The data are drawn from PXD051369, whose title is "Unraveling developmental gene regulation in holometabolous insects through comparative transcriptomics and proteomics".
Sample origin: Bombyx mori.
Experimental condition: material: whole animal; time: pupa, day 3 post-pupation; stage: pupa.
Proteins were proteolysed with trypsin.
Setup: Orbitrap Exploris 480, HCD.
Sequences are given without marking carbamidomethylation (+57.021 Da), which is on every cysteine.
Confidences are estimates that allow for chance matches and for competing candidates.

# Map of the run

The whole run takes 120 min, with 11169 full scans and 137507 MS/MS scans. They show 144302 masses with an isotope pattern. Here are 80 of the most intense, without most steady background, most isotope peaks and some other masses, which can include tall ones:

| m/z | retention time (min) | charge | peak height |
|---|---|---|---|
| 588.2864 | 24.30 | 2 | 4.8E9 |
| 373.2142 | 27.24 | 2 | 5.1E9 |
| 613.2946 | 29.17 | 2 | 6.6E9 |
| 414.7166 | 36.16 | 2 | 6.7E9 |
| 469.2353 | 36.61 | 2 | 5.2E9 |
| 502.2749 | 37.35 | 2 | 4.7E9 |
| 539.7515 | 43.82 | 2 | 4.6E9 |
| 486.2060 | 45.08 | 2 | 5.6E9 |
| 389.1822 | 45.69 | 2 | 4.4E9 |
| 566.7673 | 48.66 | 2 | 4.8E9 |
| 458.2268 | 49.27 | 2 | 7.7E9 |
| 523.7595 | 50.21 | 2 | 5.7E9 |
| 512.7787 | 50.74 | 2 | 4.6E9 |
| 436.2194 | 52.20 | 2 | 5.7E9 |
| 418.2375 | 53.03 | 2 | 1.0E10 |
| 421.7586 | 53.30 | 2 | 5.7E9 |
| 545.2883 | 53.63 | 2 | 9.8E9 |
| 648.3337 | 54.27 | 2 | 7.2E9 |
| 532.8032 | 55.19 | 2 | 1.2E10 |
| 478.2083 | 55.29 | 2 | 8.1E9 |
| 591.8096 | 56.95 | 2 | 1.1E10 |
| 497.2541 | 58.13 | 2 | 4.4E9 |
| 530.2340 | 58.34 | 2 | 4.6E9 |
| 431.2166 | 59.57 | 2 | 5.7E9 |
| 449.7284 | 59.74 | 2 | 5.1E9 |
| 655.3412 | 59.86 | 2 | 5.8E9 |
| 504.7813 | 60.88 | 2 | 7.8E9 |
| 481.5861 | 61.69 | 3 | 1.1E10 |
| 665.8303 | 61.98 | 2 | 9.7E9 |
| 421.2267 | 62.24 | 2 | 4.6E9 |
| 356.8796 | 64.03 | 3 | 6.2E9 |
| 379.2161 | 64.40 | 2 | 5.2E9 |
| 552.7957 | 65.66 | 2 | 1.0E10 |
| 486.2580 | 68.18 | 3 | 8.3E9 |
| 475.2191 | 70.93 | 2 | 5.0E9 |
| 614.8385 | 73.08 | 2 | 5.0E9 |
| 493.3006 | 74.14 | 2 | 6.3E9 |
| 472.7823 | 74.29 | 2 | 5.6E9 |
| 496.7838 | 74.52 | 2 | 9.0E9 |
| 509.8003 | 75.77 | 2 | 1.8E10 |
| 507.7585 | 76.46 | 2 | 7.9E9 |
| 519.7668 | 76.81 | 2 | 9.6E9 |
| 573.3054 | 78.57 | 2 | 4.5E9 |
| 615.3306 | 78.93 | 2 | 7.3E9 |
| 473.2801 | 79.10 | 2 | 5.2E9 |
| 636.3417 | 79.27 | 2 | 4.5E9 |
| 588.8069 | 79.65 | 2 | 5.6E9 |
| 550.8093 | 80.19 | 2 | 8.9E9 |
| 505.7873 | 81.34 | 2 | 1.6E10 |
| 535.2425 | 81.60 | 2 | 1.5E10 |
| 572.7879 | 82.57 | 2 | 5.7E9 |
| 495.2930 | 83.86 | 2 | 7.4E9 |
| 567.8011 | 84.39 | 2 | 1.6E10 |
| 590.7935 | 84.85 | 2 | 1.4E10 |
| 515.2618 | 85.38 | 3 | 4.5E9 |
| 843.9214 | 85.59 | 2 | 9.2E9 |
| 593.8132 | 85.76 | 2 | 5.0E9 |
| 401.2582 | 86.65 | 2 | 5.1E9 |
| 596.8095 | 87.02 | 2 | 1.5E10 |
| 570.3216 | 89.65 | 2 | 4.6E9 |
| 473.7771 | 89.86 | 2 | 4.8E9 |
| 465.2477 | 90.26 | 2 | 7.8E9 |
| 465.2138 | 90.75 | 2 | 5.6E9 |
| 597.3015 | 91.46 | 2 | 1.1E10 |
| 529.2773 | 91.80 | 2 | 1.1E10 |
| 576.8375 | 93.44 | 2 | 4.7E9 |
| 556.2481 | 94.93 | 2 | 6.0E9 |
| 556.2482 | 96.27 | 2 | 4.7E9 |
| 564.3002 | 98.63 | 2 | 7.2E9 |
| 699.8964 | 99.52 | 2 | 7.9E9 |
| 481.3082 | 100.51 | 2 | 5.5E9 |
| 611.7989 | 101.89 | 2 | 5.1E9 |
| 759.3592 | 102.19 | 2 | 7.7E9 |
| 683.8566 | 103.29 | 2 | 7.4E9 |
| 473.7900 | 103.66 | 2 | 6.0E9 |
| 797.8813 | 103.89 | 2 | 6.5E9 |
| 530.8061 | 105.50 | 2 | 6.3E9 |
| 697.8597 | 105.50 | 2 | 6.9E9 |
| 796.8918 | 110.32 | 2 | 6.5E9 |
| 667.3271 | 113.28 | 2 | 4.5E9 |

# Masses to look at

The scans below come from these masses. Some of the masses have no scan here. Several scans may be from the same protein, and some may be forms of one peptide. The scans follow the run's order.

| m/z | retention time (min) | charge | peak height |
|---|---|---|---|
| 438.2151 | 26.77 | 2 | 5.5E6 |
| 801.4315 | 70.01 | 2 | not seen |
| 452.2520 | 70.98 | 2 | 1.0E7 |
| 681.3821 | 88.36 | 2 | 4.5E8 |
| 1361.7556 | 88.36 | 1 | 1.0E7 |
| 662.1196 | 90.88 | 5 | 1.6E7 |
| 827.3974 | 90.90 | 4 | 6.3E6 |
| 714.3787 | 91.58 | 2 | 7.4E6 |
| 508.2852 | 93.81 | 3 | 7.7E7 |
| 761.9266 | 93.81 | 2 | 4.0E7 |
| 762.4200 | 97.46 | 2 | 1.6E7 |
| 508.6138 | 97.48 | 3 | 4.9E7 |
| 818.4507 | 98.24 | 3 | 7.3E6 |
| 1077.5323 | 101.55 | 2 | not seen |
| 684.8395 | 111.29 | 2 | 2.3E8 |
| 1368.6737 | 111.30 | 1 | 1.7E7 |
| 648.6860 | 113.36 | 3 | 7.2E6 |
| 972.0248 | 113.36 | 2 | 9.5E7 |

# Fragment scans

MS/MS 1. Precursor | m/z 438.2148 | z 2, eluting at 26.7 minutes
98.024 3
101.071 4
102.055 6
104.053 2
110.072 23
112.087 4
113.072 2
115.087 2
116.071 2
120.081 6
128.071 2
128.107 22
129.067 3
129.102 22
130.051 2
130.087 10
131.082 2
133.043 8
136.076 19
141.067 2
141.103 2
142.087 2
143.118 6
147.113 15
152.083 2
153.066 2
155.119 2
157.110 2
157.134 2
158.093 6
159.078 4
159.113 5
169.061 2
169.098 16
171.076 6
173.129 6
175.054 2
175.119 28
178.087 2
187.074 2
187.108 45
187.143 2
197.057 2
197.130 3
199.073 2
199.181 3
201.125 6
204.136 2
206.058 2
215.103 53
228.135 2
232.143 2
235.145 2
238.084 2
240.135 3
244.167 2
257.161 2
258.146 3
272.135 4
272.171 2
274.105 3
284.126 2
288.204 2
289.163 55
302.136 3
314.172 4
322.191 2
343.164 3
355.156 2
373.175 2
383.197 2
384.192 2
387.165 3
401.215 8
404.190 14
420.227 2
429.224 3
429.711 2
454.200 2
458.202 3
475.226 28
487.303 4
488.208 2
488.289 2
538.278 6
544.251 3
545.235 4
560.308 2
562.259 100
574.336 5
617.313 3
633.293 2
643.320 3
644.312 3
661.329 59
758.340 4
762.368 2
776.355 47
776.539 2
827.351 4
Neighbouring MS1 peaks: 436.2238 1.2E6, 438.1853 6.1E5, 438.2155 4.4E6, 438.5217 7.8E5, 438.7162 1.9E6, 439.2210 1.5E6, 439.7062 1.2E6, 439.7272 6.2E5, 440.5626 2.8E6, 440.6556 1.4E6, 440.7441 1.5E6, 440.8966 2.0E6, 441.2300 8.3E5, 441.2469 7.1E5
What each peak is: 175.12 [y1] | 232.14 [y2] | 289.16 [y3] | 404.19 [y4] | 475.23 [y5] | 562.26 [y6] | 661.33 [y7] | 776.36 [y8] | 215.10 [b2] | 314.17 [b3] | 157.11 [y1-H2O] | 158.09 [y1-NH3] | 272.14 [y3-NH3] | 387.17 [y4-NH3] | 458.20 [y5-NH3] | 544.25 [y6-H2O] | 545.24 [y6-NH3] | 643.32 [y7-H2O] | 758.34 [y8-H2O] | 383.20 [b4-H2O] | 187.11 [a2] | 131.08 [int. SA-CO] | 141.07 [int. SA-H2O] | 159.08 [int. SA] | 187.07 [int. AD] | 240.14 [int. VSA-H2O] | 258.15 [int. VSA] | 274.11 [int. SAD] | 284.13 [int. DVS-H2O] | 302.14 [int. DVS] | 373.18 [int. DVSA] | 112.09 [R-NH3 immonium]
Suggested sequence: VDVSADGGR (confidence 99%)
From: sulfite oxidase (A0A8R2AGE0)

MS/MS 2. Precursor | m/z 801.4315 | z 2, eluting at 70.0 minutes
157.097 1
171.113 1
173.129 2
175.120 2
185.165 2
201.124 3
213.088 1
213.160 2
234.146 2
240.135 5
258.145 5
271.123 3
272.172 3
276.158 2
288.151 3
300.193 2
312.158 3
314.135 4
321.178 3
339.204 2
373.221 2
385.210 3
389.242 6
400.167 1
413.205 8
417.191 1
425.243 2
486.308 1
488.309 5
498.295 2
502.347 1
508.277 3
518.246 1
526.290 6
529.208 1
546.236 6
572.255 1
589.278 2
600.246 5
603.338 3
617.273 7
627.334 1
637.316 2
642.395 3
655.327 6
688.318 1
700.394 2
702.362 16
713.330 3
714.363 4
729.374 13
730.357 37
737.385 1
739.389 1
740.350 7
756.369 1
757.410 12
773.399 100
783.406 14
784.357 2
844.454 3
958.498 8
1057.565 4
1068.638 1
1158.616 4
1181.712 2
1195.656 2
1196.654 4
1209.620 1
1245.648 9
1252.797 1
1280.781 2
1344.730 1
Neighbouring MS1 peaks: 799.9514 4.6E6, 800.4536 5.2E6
What each peak is: 175.12 [y1] | 272.17 [y2] | 373.22 [y3] | 486.31 [y4] | 642.40 [y6] | 844.45 [y8] | 958.50 [y9] | 1057.57 [y10] | 1158.62 [y11] | 1245.65 [y12] | 157.10 [b2] | 258.15 [b3] | 240.14 [b3-H2O] | 339.20 [b4-H2O]
Suggested sequence: GVTVSTVNSDGVLTPR (confidence 99%)
From: type I protein arginine methyltransferase (A0A8R2G9D0)

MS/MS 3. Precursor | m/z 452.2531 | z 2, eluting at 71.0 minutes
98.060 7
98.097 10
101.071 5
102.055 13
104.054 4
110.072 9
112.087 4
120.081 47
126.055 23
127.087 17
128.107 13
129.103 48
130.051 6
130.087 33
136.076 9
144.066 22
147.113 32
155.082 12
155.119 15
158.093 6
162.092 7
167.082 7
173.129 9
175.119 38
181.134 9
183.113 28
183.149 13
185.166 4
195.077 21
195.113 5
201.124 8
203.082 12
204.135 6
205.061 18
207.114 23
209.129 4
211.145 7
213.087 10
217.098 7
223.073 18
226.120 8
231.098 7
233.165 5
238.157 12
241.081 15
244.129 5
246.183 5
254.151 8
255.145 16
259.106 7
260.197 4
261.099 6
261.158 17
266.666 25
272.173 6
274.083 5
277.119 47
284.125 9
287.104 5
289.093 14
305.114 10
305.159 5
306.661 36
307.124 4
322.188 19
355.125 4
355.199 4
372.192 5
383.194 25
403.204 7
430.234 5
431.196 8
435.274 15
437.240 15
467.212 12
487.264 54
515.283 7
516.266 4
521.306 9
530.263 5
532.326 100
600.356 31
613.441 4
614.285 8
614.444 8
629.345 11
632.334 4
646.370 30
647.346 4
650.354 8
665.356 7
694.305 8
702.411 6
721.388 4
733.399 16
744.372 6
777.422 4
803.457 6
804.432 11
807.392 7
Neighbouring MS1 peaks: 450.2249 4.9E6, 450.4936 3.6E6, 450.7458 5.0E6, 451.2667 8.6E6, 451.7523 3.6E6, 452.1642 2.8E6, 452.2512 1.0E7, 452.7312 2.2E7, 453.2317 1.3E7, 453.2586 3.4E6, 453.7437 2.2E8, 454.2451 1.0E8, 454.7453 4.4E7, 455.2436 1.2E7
What each peak is: 147.11 [y1] | 261.16 [y2] | 521.31 [y4] | 650.35 [y5] | 721.39 [y6] | 183.11 [b2] | 254.15 [b3] | 383.19 [b4] | 530.26 [b5] | 129.10 [y1-H2O] | 130.09 [y1-NH3] | 244.13 [y2-NH3] | 98.10 [a1] | 155.12 [a2] | 355.20 [a4] | 102.06 [E immonium] | 120.08 [F immonium]
Suggested sequence: [Delta:H(2)C(2)]-VGAEFLNK (confidence 80%)
From: Aspartate aminotransferase (A0A8R1WID8), if the peptide is right

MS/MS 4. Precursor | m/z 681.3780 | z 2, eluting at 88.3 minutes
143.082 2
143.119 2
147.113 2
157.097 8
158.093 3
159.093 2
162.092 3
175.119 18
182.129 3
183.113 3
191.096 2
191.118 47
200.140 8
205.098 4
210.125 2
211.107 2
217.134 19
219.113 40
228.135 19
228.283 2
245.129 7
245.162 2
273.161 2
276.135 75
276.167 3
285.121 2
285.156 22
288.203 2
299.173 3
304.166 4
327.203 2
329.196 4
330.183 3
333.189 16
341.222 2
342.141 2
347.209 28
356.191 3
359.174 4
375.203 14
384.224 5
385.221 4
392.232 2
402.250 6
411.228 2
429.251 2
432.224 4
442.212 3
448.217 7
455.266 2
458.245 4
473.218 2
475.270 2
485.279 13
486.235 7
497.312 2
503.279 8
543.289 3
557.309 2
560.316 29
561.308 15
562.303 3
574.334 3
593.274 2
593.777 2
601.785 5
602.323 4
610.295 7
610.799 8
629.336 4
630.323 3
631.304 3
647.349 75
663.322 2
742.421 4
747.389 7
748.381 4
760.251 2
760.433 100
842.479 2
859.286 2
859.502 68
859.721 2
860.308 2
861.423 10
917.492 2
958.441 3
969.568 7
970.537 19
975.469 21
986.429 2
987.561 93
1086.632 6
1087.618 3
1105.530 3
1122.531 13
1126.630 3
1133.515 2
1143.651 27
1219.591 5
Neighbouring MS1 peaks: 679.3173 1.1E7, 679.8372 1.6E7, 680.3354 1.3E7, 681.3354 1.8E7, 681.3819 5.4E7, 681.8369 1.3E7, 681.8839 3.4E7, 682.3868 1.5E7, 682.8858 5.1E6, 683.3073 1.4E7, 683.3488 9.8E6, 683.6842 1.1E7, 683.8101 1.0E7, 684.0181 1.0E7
What each peak is: 175.12 [y1] | 288.20 [y2] | 402.25 [y4] | 560.32 [y6] | 647.35 [y7] | 760.43 [y8] | 859.50 [y9] | 987.56 [y10] | 1086.63 [y11] | 1143.65 [y12] | 219.11 [b2] | 276.14 [b3] | 375.20 [b4] | 158.09 [y1-NH3] | 385.22 [y4-NH3] | 543.29 [y6-NH3] | 629.34 [y7-H2O] | 630.32 [y7-NH3] | 742.42 [y8-H2O] | 842.48 [y9-NH3] | 970.54 [y10-NH3] | 1126.63 [y12-NH3] | 486.24 [b5-NH3] | 191.12 [a2] | 347.21 [a4] | 157.10 [int. GV] | 200.14 [int. VQ-CO] | 205.10 [int. FG] | 228.14 [int. VQ] | 285.16 [int. GVQ] | 304.17 [int. FGV] | 327.20 [int. VQV] | 341.22 [int. QVL] | 384.22 [int. GVQV] | 432.22 [int. FGVQ]
Suggested sequence: AFGVQVLSGTGGLR (confidence 90%)
From: Aspartate aminotransferase (A0A8R1WID8)
Probably co-isolated: AAPFNNWLDGTR/2 at m/z 681.33, with 143.08 [b2] | 276.17 [y2] | 333.19 [y3] | 448.22 [y4] | 861.42 [y7] | 975.47 [y8] | 1122.53 [y9] | 1219.59 [y10]

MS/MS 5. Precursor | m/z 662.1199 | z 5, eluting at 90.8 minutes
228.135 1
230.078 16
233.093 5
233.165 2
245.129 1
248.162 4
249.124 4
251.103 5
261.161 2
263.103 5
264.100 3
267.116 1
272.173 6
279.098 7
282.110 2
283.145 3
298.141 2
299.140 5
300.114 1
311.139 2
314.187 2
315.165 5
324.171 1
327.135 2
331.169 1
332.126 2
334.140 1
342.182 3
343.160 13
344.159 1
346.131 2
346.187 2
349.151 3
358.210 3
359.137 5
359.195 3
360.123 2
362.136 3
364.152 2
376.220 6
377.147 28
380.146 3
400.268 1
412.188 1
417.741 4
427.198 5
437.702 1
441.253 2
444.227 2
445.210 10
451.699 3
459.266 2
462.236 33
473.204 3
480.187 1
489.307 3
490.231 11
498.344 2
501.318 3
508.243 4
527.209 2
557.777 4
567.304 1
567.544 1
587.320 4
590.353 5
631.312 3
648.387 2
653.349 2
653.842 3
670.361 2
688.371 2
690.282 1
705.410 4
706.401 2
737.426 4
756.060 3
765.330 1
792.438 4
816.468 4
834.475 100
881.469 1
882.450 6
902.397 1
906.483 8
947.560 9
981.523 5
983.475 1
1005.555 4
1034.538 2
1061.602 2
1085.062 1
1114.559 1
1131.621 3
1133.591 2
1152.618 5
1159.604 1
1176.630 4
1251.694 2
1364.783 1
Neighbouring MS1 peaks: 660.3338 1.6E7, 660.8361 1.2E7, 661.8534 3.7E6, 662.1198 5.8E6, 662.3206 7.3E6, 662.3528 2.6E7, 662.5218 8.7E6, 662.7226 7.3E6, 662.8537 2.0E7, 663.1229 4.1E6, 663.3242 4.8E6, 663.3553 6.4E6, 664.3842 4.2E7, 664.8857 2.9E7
What each peak is: 272.17 [y2] | 400.27 [y3] | 501.32 [y4] | 648.39 [y5] | 705.41 [y6] | 792.44 [y7] | 906.48 [y8] | 1005.56 [y9] | 1152.62 [y10] | 1251.69 [y11] | 1364.78 [y12] | 1034.54 [y17++] | 1085.06 [y18++] | 1133.59 [y19++] | 756.06 [y19+++] | 279.10 [b2] | 380.15 [b3] | 527.21 [b4] | 690.28 [b5] | 688.37 [y6-NH3] | 362.14 [b3-H2O] | 251.10 [a2]
Suggested sequence: YDTFYYSTPTWENHHLVFVNSGFTKPR (confidence 90%)
From: Aspartate aminotransferase (A0A8R1WID8)

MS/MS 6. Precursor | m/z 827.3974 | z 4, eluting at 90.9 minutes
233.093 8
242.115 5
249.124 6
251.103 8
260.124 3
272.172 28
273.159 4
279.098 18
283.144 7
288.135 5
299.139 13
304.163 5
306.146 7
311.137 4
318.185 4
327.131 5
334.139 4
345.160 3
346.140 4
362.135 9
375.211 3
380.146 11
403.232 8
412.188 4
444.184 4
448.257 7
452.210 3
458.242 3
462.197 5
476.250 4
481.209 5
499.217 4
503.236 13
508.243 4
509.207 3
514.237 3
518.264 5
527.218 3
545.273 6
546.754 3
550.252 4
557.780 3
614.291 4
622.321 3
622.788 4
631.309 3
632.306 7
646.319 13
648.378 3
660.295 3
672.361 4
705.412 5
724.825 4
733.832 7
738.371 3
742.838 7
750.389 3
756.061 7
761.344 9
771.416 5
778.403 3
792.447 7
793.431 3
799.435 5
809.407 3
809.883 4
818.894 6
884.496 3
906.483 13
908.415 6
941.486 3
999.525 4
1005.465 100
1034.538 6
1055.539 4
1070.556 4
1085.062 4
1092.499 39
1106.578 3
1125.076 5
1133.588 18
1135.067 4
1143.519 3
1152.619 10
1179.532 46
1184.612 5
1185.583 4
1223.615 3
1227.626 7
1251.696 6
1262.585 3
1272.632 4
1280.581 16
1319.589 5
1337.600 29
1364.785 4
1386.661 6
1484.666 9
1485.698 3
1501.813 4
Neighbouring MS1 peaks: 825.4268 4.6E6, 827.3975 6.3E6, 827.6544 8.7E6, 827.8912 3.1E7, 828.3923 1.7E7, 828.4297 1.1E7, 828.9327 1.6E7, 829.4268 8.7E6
The same neutral mass as scan 5, in a different charge state and at about the same time. The peaks in common include scan 5's y8, y10, y11, y12, y17++, y18++, y19++ and y19+++.
What each peak is: 272.17 [y2] | 648.38 [y5] | 705.41 [y6] | 792.45 [y7] | 906.48 [y8] | 1152.62 [y10] | 1251.70 [y11] | 1364.79 [y12] | 1501.81 [y13] | 941.49 [y16++] | 1034.54 [y17++] | 1085.06 [y18++] | 1133.59 [y19++] | 756.06 [y19+++] | 1227.63 [y21++] | 279.10 [b2] | 380.15 [b3] | 527.22 [b4] | 1125.08 [y19-NH3++] | 362.14 [b3-H2O] | 509.21 [b4-H2O] | 251.10 [a2] | 288.14 [int. GFT-H2O] | 306.15 [int. GFT] | 412.19 [int. TFY] | 514.24 [int. PTWE]
Suggested sequence: YDTFYYSTPTWENHHLVFVNSGFTKPR (confidence 99%)
From: Aspartate aminotransferase (A0A8R1WID8)
Probably co-isolated: GIFGTSSPFDQDVER/2 at m/z 827.89, with 304.16 [y2] | 318.19 [b3] | 403.23 [y3] | 476.25 [b5] | 518.26 [y4] | 646.32 [y5] | 761.34 [y6] | 908.42 [y7] | 1005.47 [y8] | 1092.50 [y9] | 1179.53 [y10] | 1280.58 [y11] | 1337.60 [y12] | 1484.67 [y13]

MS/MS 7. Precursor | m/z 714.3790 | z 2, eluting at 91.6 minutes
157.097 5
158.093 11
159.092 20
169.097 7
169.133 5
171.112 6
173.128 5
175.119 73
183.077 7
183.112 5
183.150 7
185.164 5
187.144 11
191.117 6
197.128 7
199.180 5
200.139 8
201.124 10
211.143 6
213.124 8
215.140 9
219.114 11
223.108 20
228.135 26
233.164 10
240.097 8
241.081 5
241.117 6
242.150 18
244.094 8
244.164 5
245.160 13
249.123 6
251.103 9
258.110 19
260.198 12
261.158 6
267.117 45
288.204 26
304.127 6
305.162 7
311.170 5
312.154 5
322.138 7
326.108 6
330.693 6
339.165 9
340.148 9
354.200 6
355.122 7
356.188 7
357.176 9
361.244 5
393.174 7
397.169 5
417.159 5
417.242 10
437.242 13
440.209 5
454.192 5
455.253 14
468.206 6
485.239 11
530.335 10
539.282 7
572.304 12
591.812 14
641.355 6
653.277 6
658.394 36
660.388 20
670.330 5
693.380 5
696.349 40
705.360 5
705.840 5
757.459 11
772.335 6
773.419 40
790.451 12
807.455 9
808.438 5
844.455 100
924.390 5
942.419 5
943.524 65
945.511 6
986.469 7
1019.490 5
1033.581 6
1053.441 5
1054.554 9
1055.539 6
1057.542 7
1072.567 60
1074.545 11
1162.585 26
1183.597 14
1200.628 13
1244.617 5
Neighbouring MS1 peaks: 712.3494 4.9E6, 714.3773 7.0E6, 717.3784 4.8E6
What each peak is: 175.12 [y1] | 288.20 [y2] | 530.34 [y4] | 658.39 [y5] | 773.42 [y6] | 844.46 [y7] | 943.52 [y8] | 1072.57 [y9] | 1200.63 [y10] | 228.14 [b3] | 485.24 [b5] | 158.09 [y1-NH3] | 1054.55 [y9-H2O] | 1055.54 [y9-NH3] | 1183.60 [y10-NH3] | 591.81 [y10-H2O++] | 339.17 [b4-NH3] | 468.21 [b5-NH3] | 200.14 [a3] | 171.11 [int. GL] | 240.10 [int. QE-H2O] | 242.15 [int. LQ] | 244.09 [int. DQ] | 258.11 [int. QE] | 357.18 [int. QEV]
Suggested sequence: GGLQEVADQLELR (confidence 99%)
From: poly(A)-specific ribonuclease (A0A8R2GAB6)

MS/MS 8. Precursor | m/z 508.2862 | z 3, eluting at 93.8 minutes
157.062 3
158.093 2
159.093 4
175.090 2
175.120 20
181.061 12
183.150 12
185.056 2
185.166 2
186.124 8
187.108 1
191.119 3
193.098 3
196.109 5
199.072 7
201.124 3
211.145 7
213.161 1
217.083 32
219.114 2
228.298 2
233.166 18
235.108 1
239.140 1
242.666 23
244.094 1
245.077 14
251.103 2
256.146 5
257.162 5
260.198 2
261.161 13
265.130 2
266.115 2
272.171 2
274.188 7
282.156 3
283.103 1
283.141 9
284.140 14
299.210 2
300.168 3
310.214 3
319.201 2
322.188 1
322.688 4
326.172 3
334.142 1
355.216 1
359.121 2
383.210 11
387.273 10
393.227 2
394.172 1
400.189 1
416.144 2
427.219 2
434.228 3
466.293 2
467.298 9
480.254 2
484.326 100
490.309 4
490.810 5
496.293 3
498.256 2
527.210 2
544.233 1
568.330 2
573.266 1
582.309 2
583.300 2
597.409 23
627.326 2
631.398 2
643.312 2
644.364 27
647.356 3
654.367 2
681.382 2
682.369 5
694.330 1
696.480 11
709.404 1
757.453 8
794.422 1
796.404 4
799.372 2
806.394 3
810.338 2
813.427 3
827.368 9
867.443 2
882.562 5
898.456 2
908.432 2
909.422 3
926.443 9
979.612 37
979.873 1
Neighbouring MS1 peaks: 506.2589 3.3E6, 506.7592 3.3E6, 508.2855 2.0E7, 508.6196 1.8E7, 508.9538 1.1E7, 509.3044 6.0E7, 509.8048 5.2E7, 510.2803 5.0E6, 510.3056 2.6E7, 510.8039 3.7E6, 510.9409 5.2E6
What each peak is: 175.12 [y1] | 274.19 [y2] | 387.27 [y3] | 484.33 [y4] | 242.67 [y4++] | 597.41 [y5] | 299.21 [y5++] | 696.48 [y6] | 882.56 [y7] | 979.61 [y8] | 490.31 [y8++] | 245.08 [b2] | 359.12 [b3] | 416.14 [b4] | 544.23 [b5] | 827.37 [b7] | 926.44 [b8] | 158.09 [y1-NH3] | 257.16 [y2-NH3] | 467.30 [y4-NH3] | 527.21 [b5-NH3] | 810.34 [b7-NH3] | 908.43 [b8-H2O] | 217.08 [a2] | 799.37 [a7] | 183.15 [int. LP-CO] | 185.17 [int. VL-CO] | 186.12 [int. GK] | 211.15 [int. LP] | 213.16 [int. VL] | 244.09 [int. EN] | 256.15 [int. PW-CO] | 284.14 [int. PW] | 300.17 [int. NGK] | 310.21 [int. VLP] | 383.21 [int. PWV] | 496.29 [int. PWVL] | 159.09 [W immonium]
Suggested sequence: DENGKPWVLPIVR (confidence 99%)
From: Aspartate aminotransferase (A0A8R1WID8)

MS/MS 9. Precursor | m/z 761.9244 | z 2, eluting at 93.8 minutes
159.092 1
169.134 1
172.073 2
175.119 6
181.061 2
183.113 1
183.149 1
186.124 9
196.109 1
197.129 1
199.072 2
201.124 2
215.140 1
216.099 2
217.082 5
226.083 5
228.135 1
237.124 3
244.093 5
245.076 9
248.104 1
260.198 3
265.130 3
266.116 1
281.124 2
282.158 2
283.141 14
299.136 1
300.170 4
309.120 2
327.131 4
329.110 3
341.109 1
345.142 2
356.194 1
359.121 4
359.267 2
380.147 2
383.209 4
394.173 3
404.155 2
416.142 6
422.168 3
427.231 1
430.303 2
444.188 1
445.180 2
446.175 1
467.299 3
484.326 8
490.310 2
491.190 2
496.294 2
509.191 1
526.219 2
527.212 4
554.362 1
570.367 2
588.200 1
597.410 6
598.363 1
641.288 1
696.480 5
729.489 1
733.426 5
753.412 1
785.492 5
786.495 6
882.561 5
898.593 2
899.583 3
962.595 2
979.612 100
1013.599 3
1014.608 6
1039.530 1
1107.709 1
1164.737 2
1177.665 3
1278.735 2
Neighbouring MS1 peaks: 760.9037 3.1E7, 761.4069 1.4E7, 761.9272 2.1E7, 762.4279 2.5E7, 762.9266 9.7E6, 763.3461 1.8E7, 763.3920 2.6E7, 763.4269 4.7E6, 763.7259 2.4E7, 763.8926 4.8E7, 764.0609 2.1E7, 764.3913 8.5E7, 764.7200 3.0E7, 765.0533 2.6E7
Same neutral mass as scan 8, in a different charge state and at about the same time. Recurring here: scan 8's b4, y1, y4, y5, y6, y7, y8 and y8++.
What each peak is: 175.12 [y1] | 484.33 [y4] | 597.41 [y5] | 696.48 [y6] | 882.56 [y7] | 979.61 [y8] | 490.31 [y8++] | 1107.71 [y9] | 554.36 [y9++] | 1164.74 [y10] | 245.08 [b2] | 359.12 [b3] | 416.14 [b4] | 641.29 [b6] | 1039.53 [b9] | 467.30 [y4-NH3] | 962.60 [y8-NH3] | 341.11 [b3-H2O] | 527.21 [b5-NH3] | 217.08 [a2] | 753.41 [precursor-NH3++] | 172.07 [int. NG] | 186.12 [int. GK] | 216.10 [int. EN-CO] | 226.08 [int. EN-H2O] | 244.09 [int. EN] | 300.17 [int. NGK] | 383.21 [int. PWV] | 496.29 [int. PWVL] | 159.09 [W immonium]
Suggested sequence: DENGKPWVLPIVR (confidence 99%)
From: Aspartate aminotransferase (A0A8R1WID8)

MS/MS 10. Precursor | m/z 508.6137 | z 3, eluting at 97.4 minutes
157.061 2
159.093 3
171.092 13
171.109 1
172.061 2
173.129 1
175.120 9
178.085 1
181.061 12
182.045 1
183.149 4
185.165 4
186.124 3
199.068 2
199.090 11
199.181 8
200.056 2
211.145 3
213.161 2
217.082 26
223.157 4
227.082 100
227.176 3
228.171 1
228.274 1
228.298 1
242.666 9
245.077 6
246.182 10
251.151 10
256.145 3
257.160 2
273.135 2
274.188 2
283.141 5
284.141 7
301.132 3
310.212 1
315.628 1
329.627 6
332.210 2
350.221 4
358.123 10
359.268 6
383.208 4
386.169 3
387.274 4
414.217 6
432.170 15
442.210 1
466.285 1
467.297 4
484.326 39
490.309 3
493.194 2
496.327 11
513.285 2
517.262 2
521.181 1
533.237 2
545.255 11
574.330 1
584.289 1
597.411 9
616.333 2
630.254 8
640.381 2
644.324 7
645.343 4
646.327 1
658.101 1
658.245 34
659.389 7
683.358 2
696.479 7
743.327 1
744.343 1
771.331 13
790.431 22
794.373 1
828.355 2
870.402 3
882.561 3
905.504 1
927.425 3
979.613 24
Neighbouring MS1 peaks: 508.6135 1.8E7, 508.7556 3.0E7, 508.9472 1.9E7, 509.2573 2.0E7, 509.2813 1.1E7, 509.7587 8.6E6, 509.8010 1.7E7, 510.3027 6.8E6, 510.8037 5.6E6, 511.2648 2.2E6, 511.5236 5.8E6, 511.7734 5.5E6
Compared with scan 8, the neutral mass is about 0.98 Da heavier. Shared peaks include scan 8's y3, y4, y4++, y5, y6, y7, y8 and y8++. Shifted by that mass: scan 8's b7 to 828.36, b8 to 927.43.
What each peak is: 175.12 [y1] | 274.19 [y2] | 387.27 [y3] | 484.33 [y4] | 242.67 [y4++] | 597.41 [y5] | 696.48 [y6] | 882.56 [y7] | 979.61 [y8] | 490.31 [y8++] | 640.38 [y11++] | 245.08 [b2] | 828.36 [b7] | 927.43 [b8] | 257.16 [y2-NH3] | 467.30 [y4-NH3] | 217.08 [a2] | 310.21 [int. VLP] | 383.21 [int. PWV] | 159.09 [W immonium]
Suggested sequence: DEN[Deamidated]GKPWVLPIVR (confidence 95%)
From: Aspartate aminotransferase (A0A8R1WID8)

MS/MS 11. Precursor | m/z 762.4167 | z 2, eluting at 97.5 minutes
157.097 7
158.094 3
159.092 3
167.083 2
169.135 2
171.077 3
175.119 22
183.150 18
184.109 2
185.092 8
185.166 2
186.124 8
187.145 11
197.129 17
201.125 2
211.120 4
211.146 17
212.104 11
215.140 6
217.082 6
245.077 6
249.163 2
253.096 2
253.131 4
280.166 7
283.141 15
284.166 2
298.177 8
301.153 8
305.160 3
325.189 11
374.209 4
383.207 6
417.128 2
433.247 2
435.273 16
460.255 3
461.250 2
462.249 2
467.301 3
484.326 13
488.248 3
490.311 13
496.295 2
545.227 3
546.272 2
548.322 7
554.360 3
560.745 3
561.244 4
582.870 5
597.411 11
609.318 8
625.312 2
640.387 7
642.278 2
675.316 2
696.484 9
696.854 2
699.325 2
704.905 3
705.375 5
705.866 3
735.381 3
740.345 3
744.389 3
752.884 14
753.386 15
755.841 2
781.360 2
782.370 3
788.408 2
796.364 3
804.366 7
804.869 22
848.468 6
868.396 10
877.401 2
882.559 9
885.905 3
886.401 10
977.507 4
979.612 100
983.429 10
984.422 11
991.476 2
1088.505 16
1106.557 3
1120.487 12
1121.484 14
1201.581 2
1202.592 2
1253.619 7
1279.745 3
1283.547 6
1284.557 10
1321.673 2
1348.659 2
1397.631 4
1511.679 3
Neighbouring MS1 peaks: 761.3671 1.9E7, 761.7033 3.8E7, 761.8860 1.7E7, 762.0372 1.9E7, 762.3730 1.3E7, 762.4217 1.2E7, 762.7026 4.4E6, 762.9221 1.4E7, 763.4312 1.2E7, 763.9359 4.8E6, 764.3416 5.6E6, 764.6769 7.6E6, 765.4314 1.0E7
The same neutral mass as scan 10, in a different charge state and at about the same time. Recurring here: scan 10's y1, y4, y5, y6, y7, y8, y8++ and y11++.
What each peak is: 175.12 [y1] | 484.33 [y4] | 597.41 [y5] | 696.48 [y6] | 882.56 [y7] | 979.61 [y8] | 490.31 [y8++] | 554.36 [y9++] | 582.87 [y10++] | 1279.75 [y11] | 640.39 [y11++] | 704.91 [y12++] | 245.08 [b2] | 417.13 [b4] | 545.23 [b5] | 642.28 [b6] | 158.09 [y1-NH3] | 467.30 [y4-NH3] | 217.08 [a2] | 301.15 [int. N[Deamidated]GK] | 383.21 [int. PWV] | 496.30 [int. PWVL] | 159.09 [W immonium]
Suggested sequence: DEN[Deamidated]GKPWVLPIVR (confidence 99%)
From: Aspartate aminotransferase (A0A8R1WID8)

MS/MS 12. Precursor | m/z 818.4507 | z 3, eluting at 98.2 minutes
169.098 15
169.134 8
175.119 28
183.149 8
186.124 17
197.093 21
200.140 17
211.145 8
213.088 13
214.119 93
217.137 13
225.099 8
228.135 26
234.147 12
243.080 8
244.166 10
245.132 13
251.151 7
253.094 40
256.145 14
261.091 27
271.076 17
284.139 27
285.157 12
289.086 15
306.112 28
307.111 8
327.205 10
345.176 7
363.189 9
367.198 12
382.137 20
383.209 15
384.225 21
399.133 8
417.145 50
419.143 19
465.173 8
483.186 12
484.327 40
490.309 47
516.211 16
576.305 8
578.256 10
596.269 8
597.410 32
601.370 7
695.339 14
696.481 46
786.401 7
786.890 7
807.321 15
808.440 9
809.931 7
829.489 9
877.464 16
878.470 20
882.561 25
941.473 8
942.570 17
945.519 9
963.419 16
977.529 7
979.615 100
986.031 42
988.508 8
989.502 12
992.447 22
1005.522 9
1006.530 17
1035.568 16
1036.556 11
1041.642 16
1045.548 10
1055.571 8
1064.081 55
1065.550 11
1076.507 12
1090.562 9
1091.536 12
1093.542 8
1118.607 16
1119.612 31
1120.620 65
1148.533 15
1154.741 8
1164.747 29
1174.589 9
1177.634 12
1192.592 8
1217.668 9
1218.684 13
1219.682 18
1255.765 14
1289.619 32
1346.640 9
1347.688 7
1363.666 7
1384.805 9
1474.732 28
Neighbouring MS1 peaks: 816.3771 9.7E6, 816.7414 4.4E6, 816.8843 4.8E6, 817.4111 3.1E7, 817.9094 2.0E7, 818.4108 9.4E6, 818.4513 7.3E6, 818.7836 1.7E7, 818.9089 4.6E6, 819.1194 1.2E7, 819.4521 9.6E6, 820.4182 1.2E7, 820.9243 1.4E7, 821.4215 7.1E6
Against scan 10, this peptide measures about 929.51 Da heavier. The peaks in common include that scan's y1, y4, y5, y6, y7, y8 and y8++. Moved by the same mass: scan 10's b2 to 1174.59 (b11 here).
What each peak is: 175.12 [y1] | 484.33 [y4] | 597.41 [y5] | 696.48 [y6] | 882.56 [y7] | 979.62 [y8] | 490.31 [y8++] | 986.03 [y17++] | 1035.57 [y18++] | 1064.08 [y19++] | 1120.62 [y20++] | 1177.63 [y21++] | 214.12 [b2] | 327.21 [b3] | 384.23 [b4] | 1045.55 [b10] | 1174.59 [b11] | 1289.62 [b12] | 1346.64 [b13] | 1474.73 [b14] | 786.40 [b15++] | 1055.57 [y19-NH3++] | 197.09 [b2-NH3] | 367.20 [b4-NH3] | 186.12 [a2] | 183.15 [int. LP-CO] | 200.14 [int. NL-CO] | 211.15 [int. LP] | 228.14 [int. NL] | 256.15 [int. PW-CO] | 284.14 [int. PW] | 285.16 [int. NLG] | 383.21 [int. PWV] | 516.21 [int. RDEN[Deamidated]]
Suggested sequence: VNLGVGAYRDEN[Deamidated]GKPWVLPIVR (confidence 99%)
From: Aspartate aminotransferase (A0A8R1WID8)

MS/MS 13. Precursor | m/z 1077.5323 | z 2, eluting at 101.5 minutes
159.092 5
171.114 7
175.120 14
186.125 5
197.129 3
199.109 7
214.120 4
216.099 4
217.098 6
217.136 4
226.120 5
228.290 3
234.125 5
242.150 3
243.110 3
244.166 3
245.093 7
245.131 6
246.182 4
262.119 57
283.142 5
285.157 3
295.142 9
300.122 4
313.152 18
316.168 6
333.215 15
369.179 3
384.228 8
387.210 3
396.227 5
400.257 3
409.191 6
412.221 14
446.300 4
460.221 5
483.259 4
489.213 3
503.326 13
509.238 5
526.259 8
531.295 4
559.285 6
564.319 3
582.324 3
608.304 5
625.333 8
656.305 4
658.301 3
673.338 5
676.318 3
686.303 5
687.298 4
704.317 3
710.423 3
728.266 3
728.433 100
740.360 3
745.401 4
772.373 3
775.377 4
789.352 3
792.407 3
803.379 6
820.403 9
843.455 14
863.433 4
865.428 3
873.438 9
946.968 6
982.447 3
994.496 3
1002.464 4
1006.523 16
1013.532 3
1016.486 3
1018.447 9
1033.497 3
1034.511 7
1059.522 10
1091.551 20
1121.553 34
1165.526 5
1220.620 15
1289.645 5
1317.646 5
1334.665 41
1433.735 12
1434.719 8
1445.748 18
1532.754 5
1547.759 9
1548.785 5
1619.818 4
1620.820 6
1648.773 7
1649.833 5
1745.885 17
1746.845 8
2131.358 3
What each peak is: 246.18 [y2] | 333.22 [y3] | 446.30 [y4] | 728.43 [y7] | 843.46 [y8] | 1006.52 [y9] | 1121.55 [y10] | 1220.62 [y11] | 1334.67 [y12] | 1433.74 [y13] | 1745.89 [y16] | 873.44 [y16++] | 946.97 [y17++] | 262.12 [b2] | 409.19 [b3] | 820.40 [b7] | 710.42 [y7-H2O] | 1317.65 [y12-NH3] | 245.09 [b2-NH3] | 489.21 [b4-NH3] | 803.38 [b7-NH3] | 1016.49 [b9-NH3] | 234.13 [a2] | 792.41 [a7] | 171.11 [int. GL] | 186.13 [int. NV-CO] | 199.11 [int. PT] | 214.12 [int. NV] | 216.10 [int. TN] | 217.14 [int. FP-CO] | 226.12 [int. PQ] | 245.13 [int. FP] | 283.14 [int. PQG] | 295.14 [int. PTN-H2O] | 313.15 [int. PTN] | 396.23 [int. PQGL] | 412.22 [int. PTNV] | 460.22 [int. NFPT] | 483.26 [int. PQGLS] | 582.32 [int. PQGLSV] | 625.33 [int. PTNVNV]
Suggested sequence: FNFPTNVNVDYDPQGLSVK (confidence 99%)
From: type I protein arginine methyltransferase (A0A8R2G9D0)

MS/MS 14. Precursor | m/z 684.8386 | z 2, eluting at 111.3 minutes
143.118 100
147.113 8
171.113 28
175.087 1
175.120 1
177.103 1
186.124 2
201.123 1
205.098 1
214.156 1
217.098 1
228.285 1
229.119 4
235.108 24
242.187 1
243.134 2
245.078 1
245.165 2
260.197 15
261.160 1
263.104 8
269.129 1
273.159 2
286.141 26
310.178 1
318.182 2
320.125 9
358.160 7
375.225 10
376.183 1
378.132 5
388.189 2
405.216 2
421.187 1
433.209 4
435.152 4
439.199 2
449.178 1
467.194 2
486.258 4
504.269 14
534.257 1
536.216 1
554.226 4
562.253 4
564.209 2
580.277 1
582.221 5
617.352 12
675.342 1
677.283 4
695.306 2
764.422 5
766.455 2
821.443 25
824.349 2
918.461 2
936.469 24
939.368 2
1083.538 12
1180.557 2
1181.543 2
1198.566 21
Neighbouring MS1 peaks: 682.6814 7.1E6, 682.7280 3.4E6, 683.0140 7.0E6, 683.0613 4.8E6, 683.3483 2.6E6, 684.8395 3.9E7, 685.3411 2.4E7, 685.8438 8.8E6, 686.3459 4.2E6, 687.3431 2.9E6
What each peak is: 147.11 [y1] | 260.20 [y2] | 375.23 [y3] | 504.27 [y4] | 617.35 [y5] | 764.42 [y6] | 821.44 [y7] | 936.47 [y8] | 1083.54 [y9] | 1198.57 [y10] | 171.11 [b2] | 286.14 [b3] | 433.21 [b4] | 242.19 [y2-H2O] | 486.26 [y4-H2O] | 918.46 [y8-H2O] | 1180.56 [y10-H2O] | 1181.54 [y10-NH3] | 143.12 [a2] | 405.22 [a4] | 177.10 [int. GF-CO] | 201.12 [int. ID-CO] | 205.10 [int. GF] | 229.12 [int. ID] | 235.11 [int. DF-CO] | 243.13 [int. IE] | 245.08 [int. ED] | 261.16 [int. FI] | 263.10 [int. DF] | 318.18 [int. GFI] | 320.13 [int. FDG] | 358.16 [int. IED] | 378.13 [int. DFD] | 435.15 [int. DFDG] | 467.19 [int. FDGF]
Suggested sequence: GIDFDGFIEDLK (confidence 99%)
From: Aspartate aminotransferase (A0A8R1WID8)

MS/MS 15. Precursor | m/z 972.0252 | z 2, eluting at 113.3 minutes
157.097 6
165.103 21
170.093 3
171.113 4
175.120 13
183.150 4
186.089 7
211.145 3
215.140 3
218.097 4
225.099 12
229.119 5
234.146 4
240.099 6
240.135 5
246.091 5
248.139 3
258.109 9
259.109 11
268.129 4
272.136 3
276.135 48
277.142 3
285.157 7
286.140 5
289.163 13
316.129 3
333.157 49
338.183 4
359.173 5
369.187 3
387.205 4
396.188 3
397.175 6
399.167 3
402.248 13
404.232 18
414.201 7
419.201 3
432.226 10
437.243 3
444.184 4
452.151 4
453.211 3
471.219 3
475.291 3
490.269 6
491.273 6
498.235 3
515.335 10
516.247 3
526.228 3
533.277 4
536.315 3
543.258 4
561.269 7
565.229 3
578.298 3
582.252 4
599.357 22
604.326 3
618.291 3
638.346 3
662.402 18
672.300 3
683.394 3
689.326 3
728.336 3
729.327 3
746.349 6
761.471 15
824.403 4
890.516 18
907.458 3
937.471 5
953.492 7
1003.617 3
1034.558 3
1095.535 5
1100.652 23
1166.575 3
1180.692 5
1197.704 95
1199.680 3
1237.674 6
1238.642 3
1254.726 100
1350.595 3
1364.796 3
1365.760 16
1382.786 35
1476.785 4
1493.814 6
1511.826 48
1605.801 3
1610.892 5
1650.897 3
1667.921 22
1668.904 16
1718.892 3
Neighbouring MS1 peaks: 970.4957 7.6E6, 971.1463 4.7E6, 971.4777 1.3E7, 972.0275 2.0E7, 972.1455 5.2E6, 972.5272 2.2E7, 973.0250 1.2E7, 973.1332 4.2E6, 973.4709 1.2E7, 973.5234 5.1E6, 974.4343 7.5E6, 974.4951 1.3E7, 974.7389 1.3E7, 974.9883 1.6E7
What each peak is: 175.12 [y1] | 289.16 [y2] | 402.25 [y3] | 515.34 [y4] | 662.40 [y5] | 761.47 [y6] | 890.52 [y7] | 1100.65 [y9] | 1197.70 [y10] | 599.36 [y10++] | 1254.73 [y11] | 1382.79 [y12] | 1511.83 [y13] | 1610.89 [y14] | 1667.92 [y15] | 276.14 [b2] | 333.16 [b3] | 432.23 [b4] | 561.27 [b5] | 689.33 [b6] | 746.35 [b7] | 272.14 [y2-NH3] | 1365.76 [y12-NH3] | 1493.81 [y13-H2O] | 1650.90 [y15-NH3] | 259.11 [b2-NH3] | 316.13 [b3-NH3] | 543.26 [b5-H2O] | 672.30 [b6-NH3] | 728.34 [b7-H2O] | 729.33 [b7-NH3] | 248.14 [a2] | 404.23 [a4] | 533.28 [a5] | 157.10 [int. GV] | 183.15 [int. PI-CO] | 186.09 [int. QG] | 211.15 [int. PI] | 229.12 [int. VE] | 240.10 [int. EQ-H2O] | 258.11 [int. EQ] | 268.13 [int. GVE-H2O] | 285.16 [int. QGV] | 286.14 [int. GVE] | 414.20 [int. QGVE] | 437.24 [int. PPIE]
Suggested sequence: FQGVEQGPPIEVFLLNR (confidence 99%)
From: Aspartate aminotransferase (A0A8R1WID8)
Probably co-isolated: NMITGTSQADCAVLIVAAGTGEFEAGISK/3 at m/z 971.14, with 234.15 [y2] | 246.09 [b2] | 359.17 [b3] | 475.29 [y5] | 618.29 [b6] | 937.47 [y9] | 1095.54 [y11] | 1166.58 [y12]

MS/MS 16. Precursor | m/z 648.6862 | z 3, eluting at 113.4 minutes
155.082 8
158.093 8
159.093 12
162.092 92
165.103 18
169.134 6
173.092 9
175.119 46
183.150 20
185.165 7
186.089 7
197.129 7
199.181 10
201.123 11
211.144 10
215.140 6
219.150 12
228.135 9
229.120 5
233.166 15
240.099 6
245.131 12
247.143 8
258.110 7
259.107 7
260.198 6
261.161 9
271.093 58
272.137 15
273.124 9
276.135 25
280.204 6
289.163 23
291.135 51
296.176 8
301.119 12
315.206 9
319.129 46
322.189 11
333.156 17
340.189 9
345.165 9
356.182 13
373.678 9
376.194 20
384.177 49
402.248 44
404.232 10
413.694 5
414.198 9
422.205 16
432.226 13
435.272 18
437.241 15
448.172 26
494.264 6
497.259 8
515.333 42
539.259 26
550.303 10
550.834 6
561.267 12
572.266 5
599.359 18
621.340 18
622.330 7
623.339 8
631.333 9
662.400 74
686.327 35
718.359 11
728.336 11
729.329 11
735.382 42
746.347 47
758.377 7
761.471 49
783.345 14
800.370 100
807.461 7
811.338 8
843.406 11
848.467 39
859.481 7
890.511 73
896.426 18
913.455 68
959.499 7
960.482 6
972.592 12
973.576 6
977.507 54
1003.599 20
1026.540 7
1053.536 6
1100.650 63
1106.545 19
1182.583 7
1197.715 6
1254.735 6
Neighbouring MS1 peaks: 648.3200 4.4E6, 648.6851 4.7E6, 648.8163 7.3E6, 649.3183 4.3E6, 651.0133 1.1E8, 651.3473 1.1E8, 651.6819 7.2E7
What each peak is: 175.12 [y1] | 289.16 [y2] | 402.25 [y3] | 515.33 [y4] | 662.40 [y5] | 761.47 [y6] | 890.51 [y7] | 1003.60 [y8] | 1100.65 [y9] | 550.83 [y9++] | 1197.72 [y10] | 599.36 [y10++] | 1254.74 [y11] | 276.14 [b2] | 333.16 [b3] | 432.23 [b4] | 561.27 [b5] | 746.35 [b7] | 843.41 [b8] | 1053.54 [b10] | 1182.58 [b11] | 158.09 [y1-NH3] | 272.14 [y2-NH3] | 437.24 [y7-NH3++] | 259.11 [b2-NH3] | 728.34 [b7-H2O] | 729.33 [b7-NH3] | 404.23 [a4] | 718.36 [a7] | 340.19 [int. PIE] | 414.20 [int. QGVE]
Suggested sequence: FQGVEQGPPIEVFLLNR with an M+1 precursor (confidence 99%)
From: Aspartate aminotransferase (A0A8R1WID8)

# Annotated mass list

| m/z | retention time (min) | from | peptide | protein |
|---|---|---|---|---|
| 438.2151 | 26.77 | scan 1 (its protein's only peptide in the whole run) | VDVSADGGR | sulfite oxidase (A0A8R2AGE0) (rests on one peptide) |
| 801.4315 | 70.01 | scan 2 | GVTVSTVNSDGVLTPR | type I protein arginine methyltransferase (A0A8R2G9D0) |
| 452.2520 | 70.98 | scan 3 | [Delta:H(2)C(2)]-VGAEFLNK (uncertain) | Aspartate aminotransferase (A0A8R1WID8), if the peptide is right |
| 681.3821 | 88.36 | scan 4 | AFGVQVLSGTGGLR | Aspartate aminotransferase (A0A8R1WID8) |
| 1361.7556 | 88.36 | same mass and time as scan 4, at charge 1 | AFGVQVLSGTGGLR | Aspartate aminotransferase (A0A8R1WID8) |
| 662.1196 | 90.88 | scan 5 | YDTFYYSTPTWENHHLVFVNSGFTKPR | Aspartate aminotransferase (A0A8R1WID8) |
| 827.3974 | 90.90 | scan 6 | YDTFYYSTPTWENHHLVFVNSGFTKPR | Aspartate aminotransferase (A0A8R1WID8) |
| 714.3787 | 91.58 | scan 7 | GGLQEVADQLELR | poly(A)-specific ribonuclease (A0A8R2GAB6) |
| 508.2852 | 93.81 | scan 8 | DENGKPWVLPIVR | Aspartate aminotransferase (A0A8R1WID8) |
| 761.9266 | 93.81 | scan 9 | DENGKPWVLPIVR | Aspartate aminotransferase (A0A8R1WID8) |
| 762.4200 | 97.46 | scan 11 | DEN[Deamidated]GKPWVLPIVR | Aspartate aminotransferase (A0A8R1WID8) |
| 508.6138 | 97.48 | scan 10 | DEN[Deamidated]GKPWVLPIVR | Aspartate aminotransferase (A0A8R1WID8) |
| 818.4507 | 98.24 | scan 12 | VNLGVGAYRDEN[Deamidated]GKPWVLPIVR | Aspartate aminotransferase (A0A8R1WID8) |
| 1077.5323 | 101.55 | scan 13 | FNFPTNVNVDYDPQGLSVK | type I protein arginine methyltransferase (A0A8R2G9D0) |
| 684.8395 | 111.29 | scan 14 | GIDFDGFIEDLK | Aspartate aminotransferase (A0A8R1WID8) |
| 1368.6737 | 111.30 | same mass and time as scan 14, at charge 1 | GIDFDGFIEDLK | Aspartate aminotransferase (A0A8R1WID8) |
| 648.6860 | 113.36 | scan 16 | FQGVEQGPPIEVFLLNR with an M+1 precursor | Aspartate aminotransferase (A0A8R1WID8) |
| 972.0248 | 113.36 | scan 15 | FQGVEQGPPIEVFLLNR | Aspartate aminotransferase (A0A8R1WID8) |

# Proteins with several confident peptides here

- Scans 2 and 13: 2 peptides of type I protein arginine methyltransferase (A0A8R2G9D0). These scans cover residues 7-41 of its 531 residues.
- Scans 4, 5, 6, 8, 9, 10, 11, 12, 14, 15 and 16: 6 peptides of Aspartate aminotransferase (A0A8R1WID8). These scans cover residues 5-21, 32-53, 99-112, 124-150 and 161-172 of its 415 residues. Scan 3 may belong here too.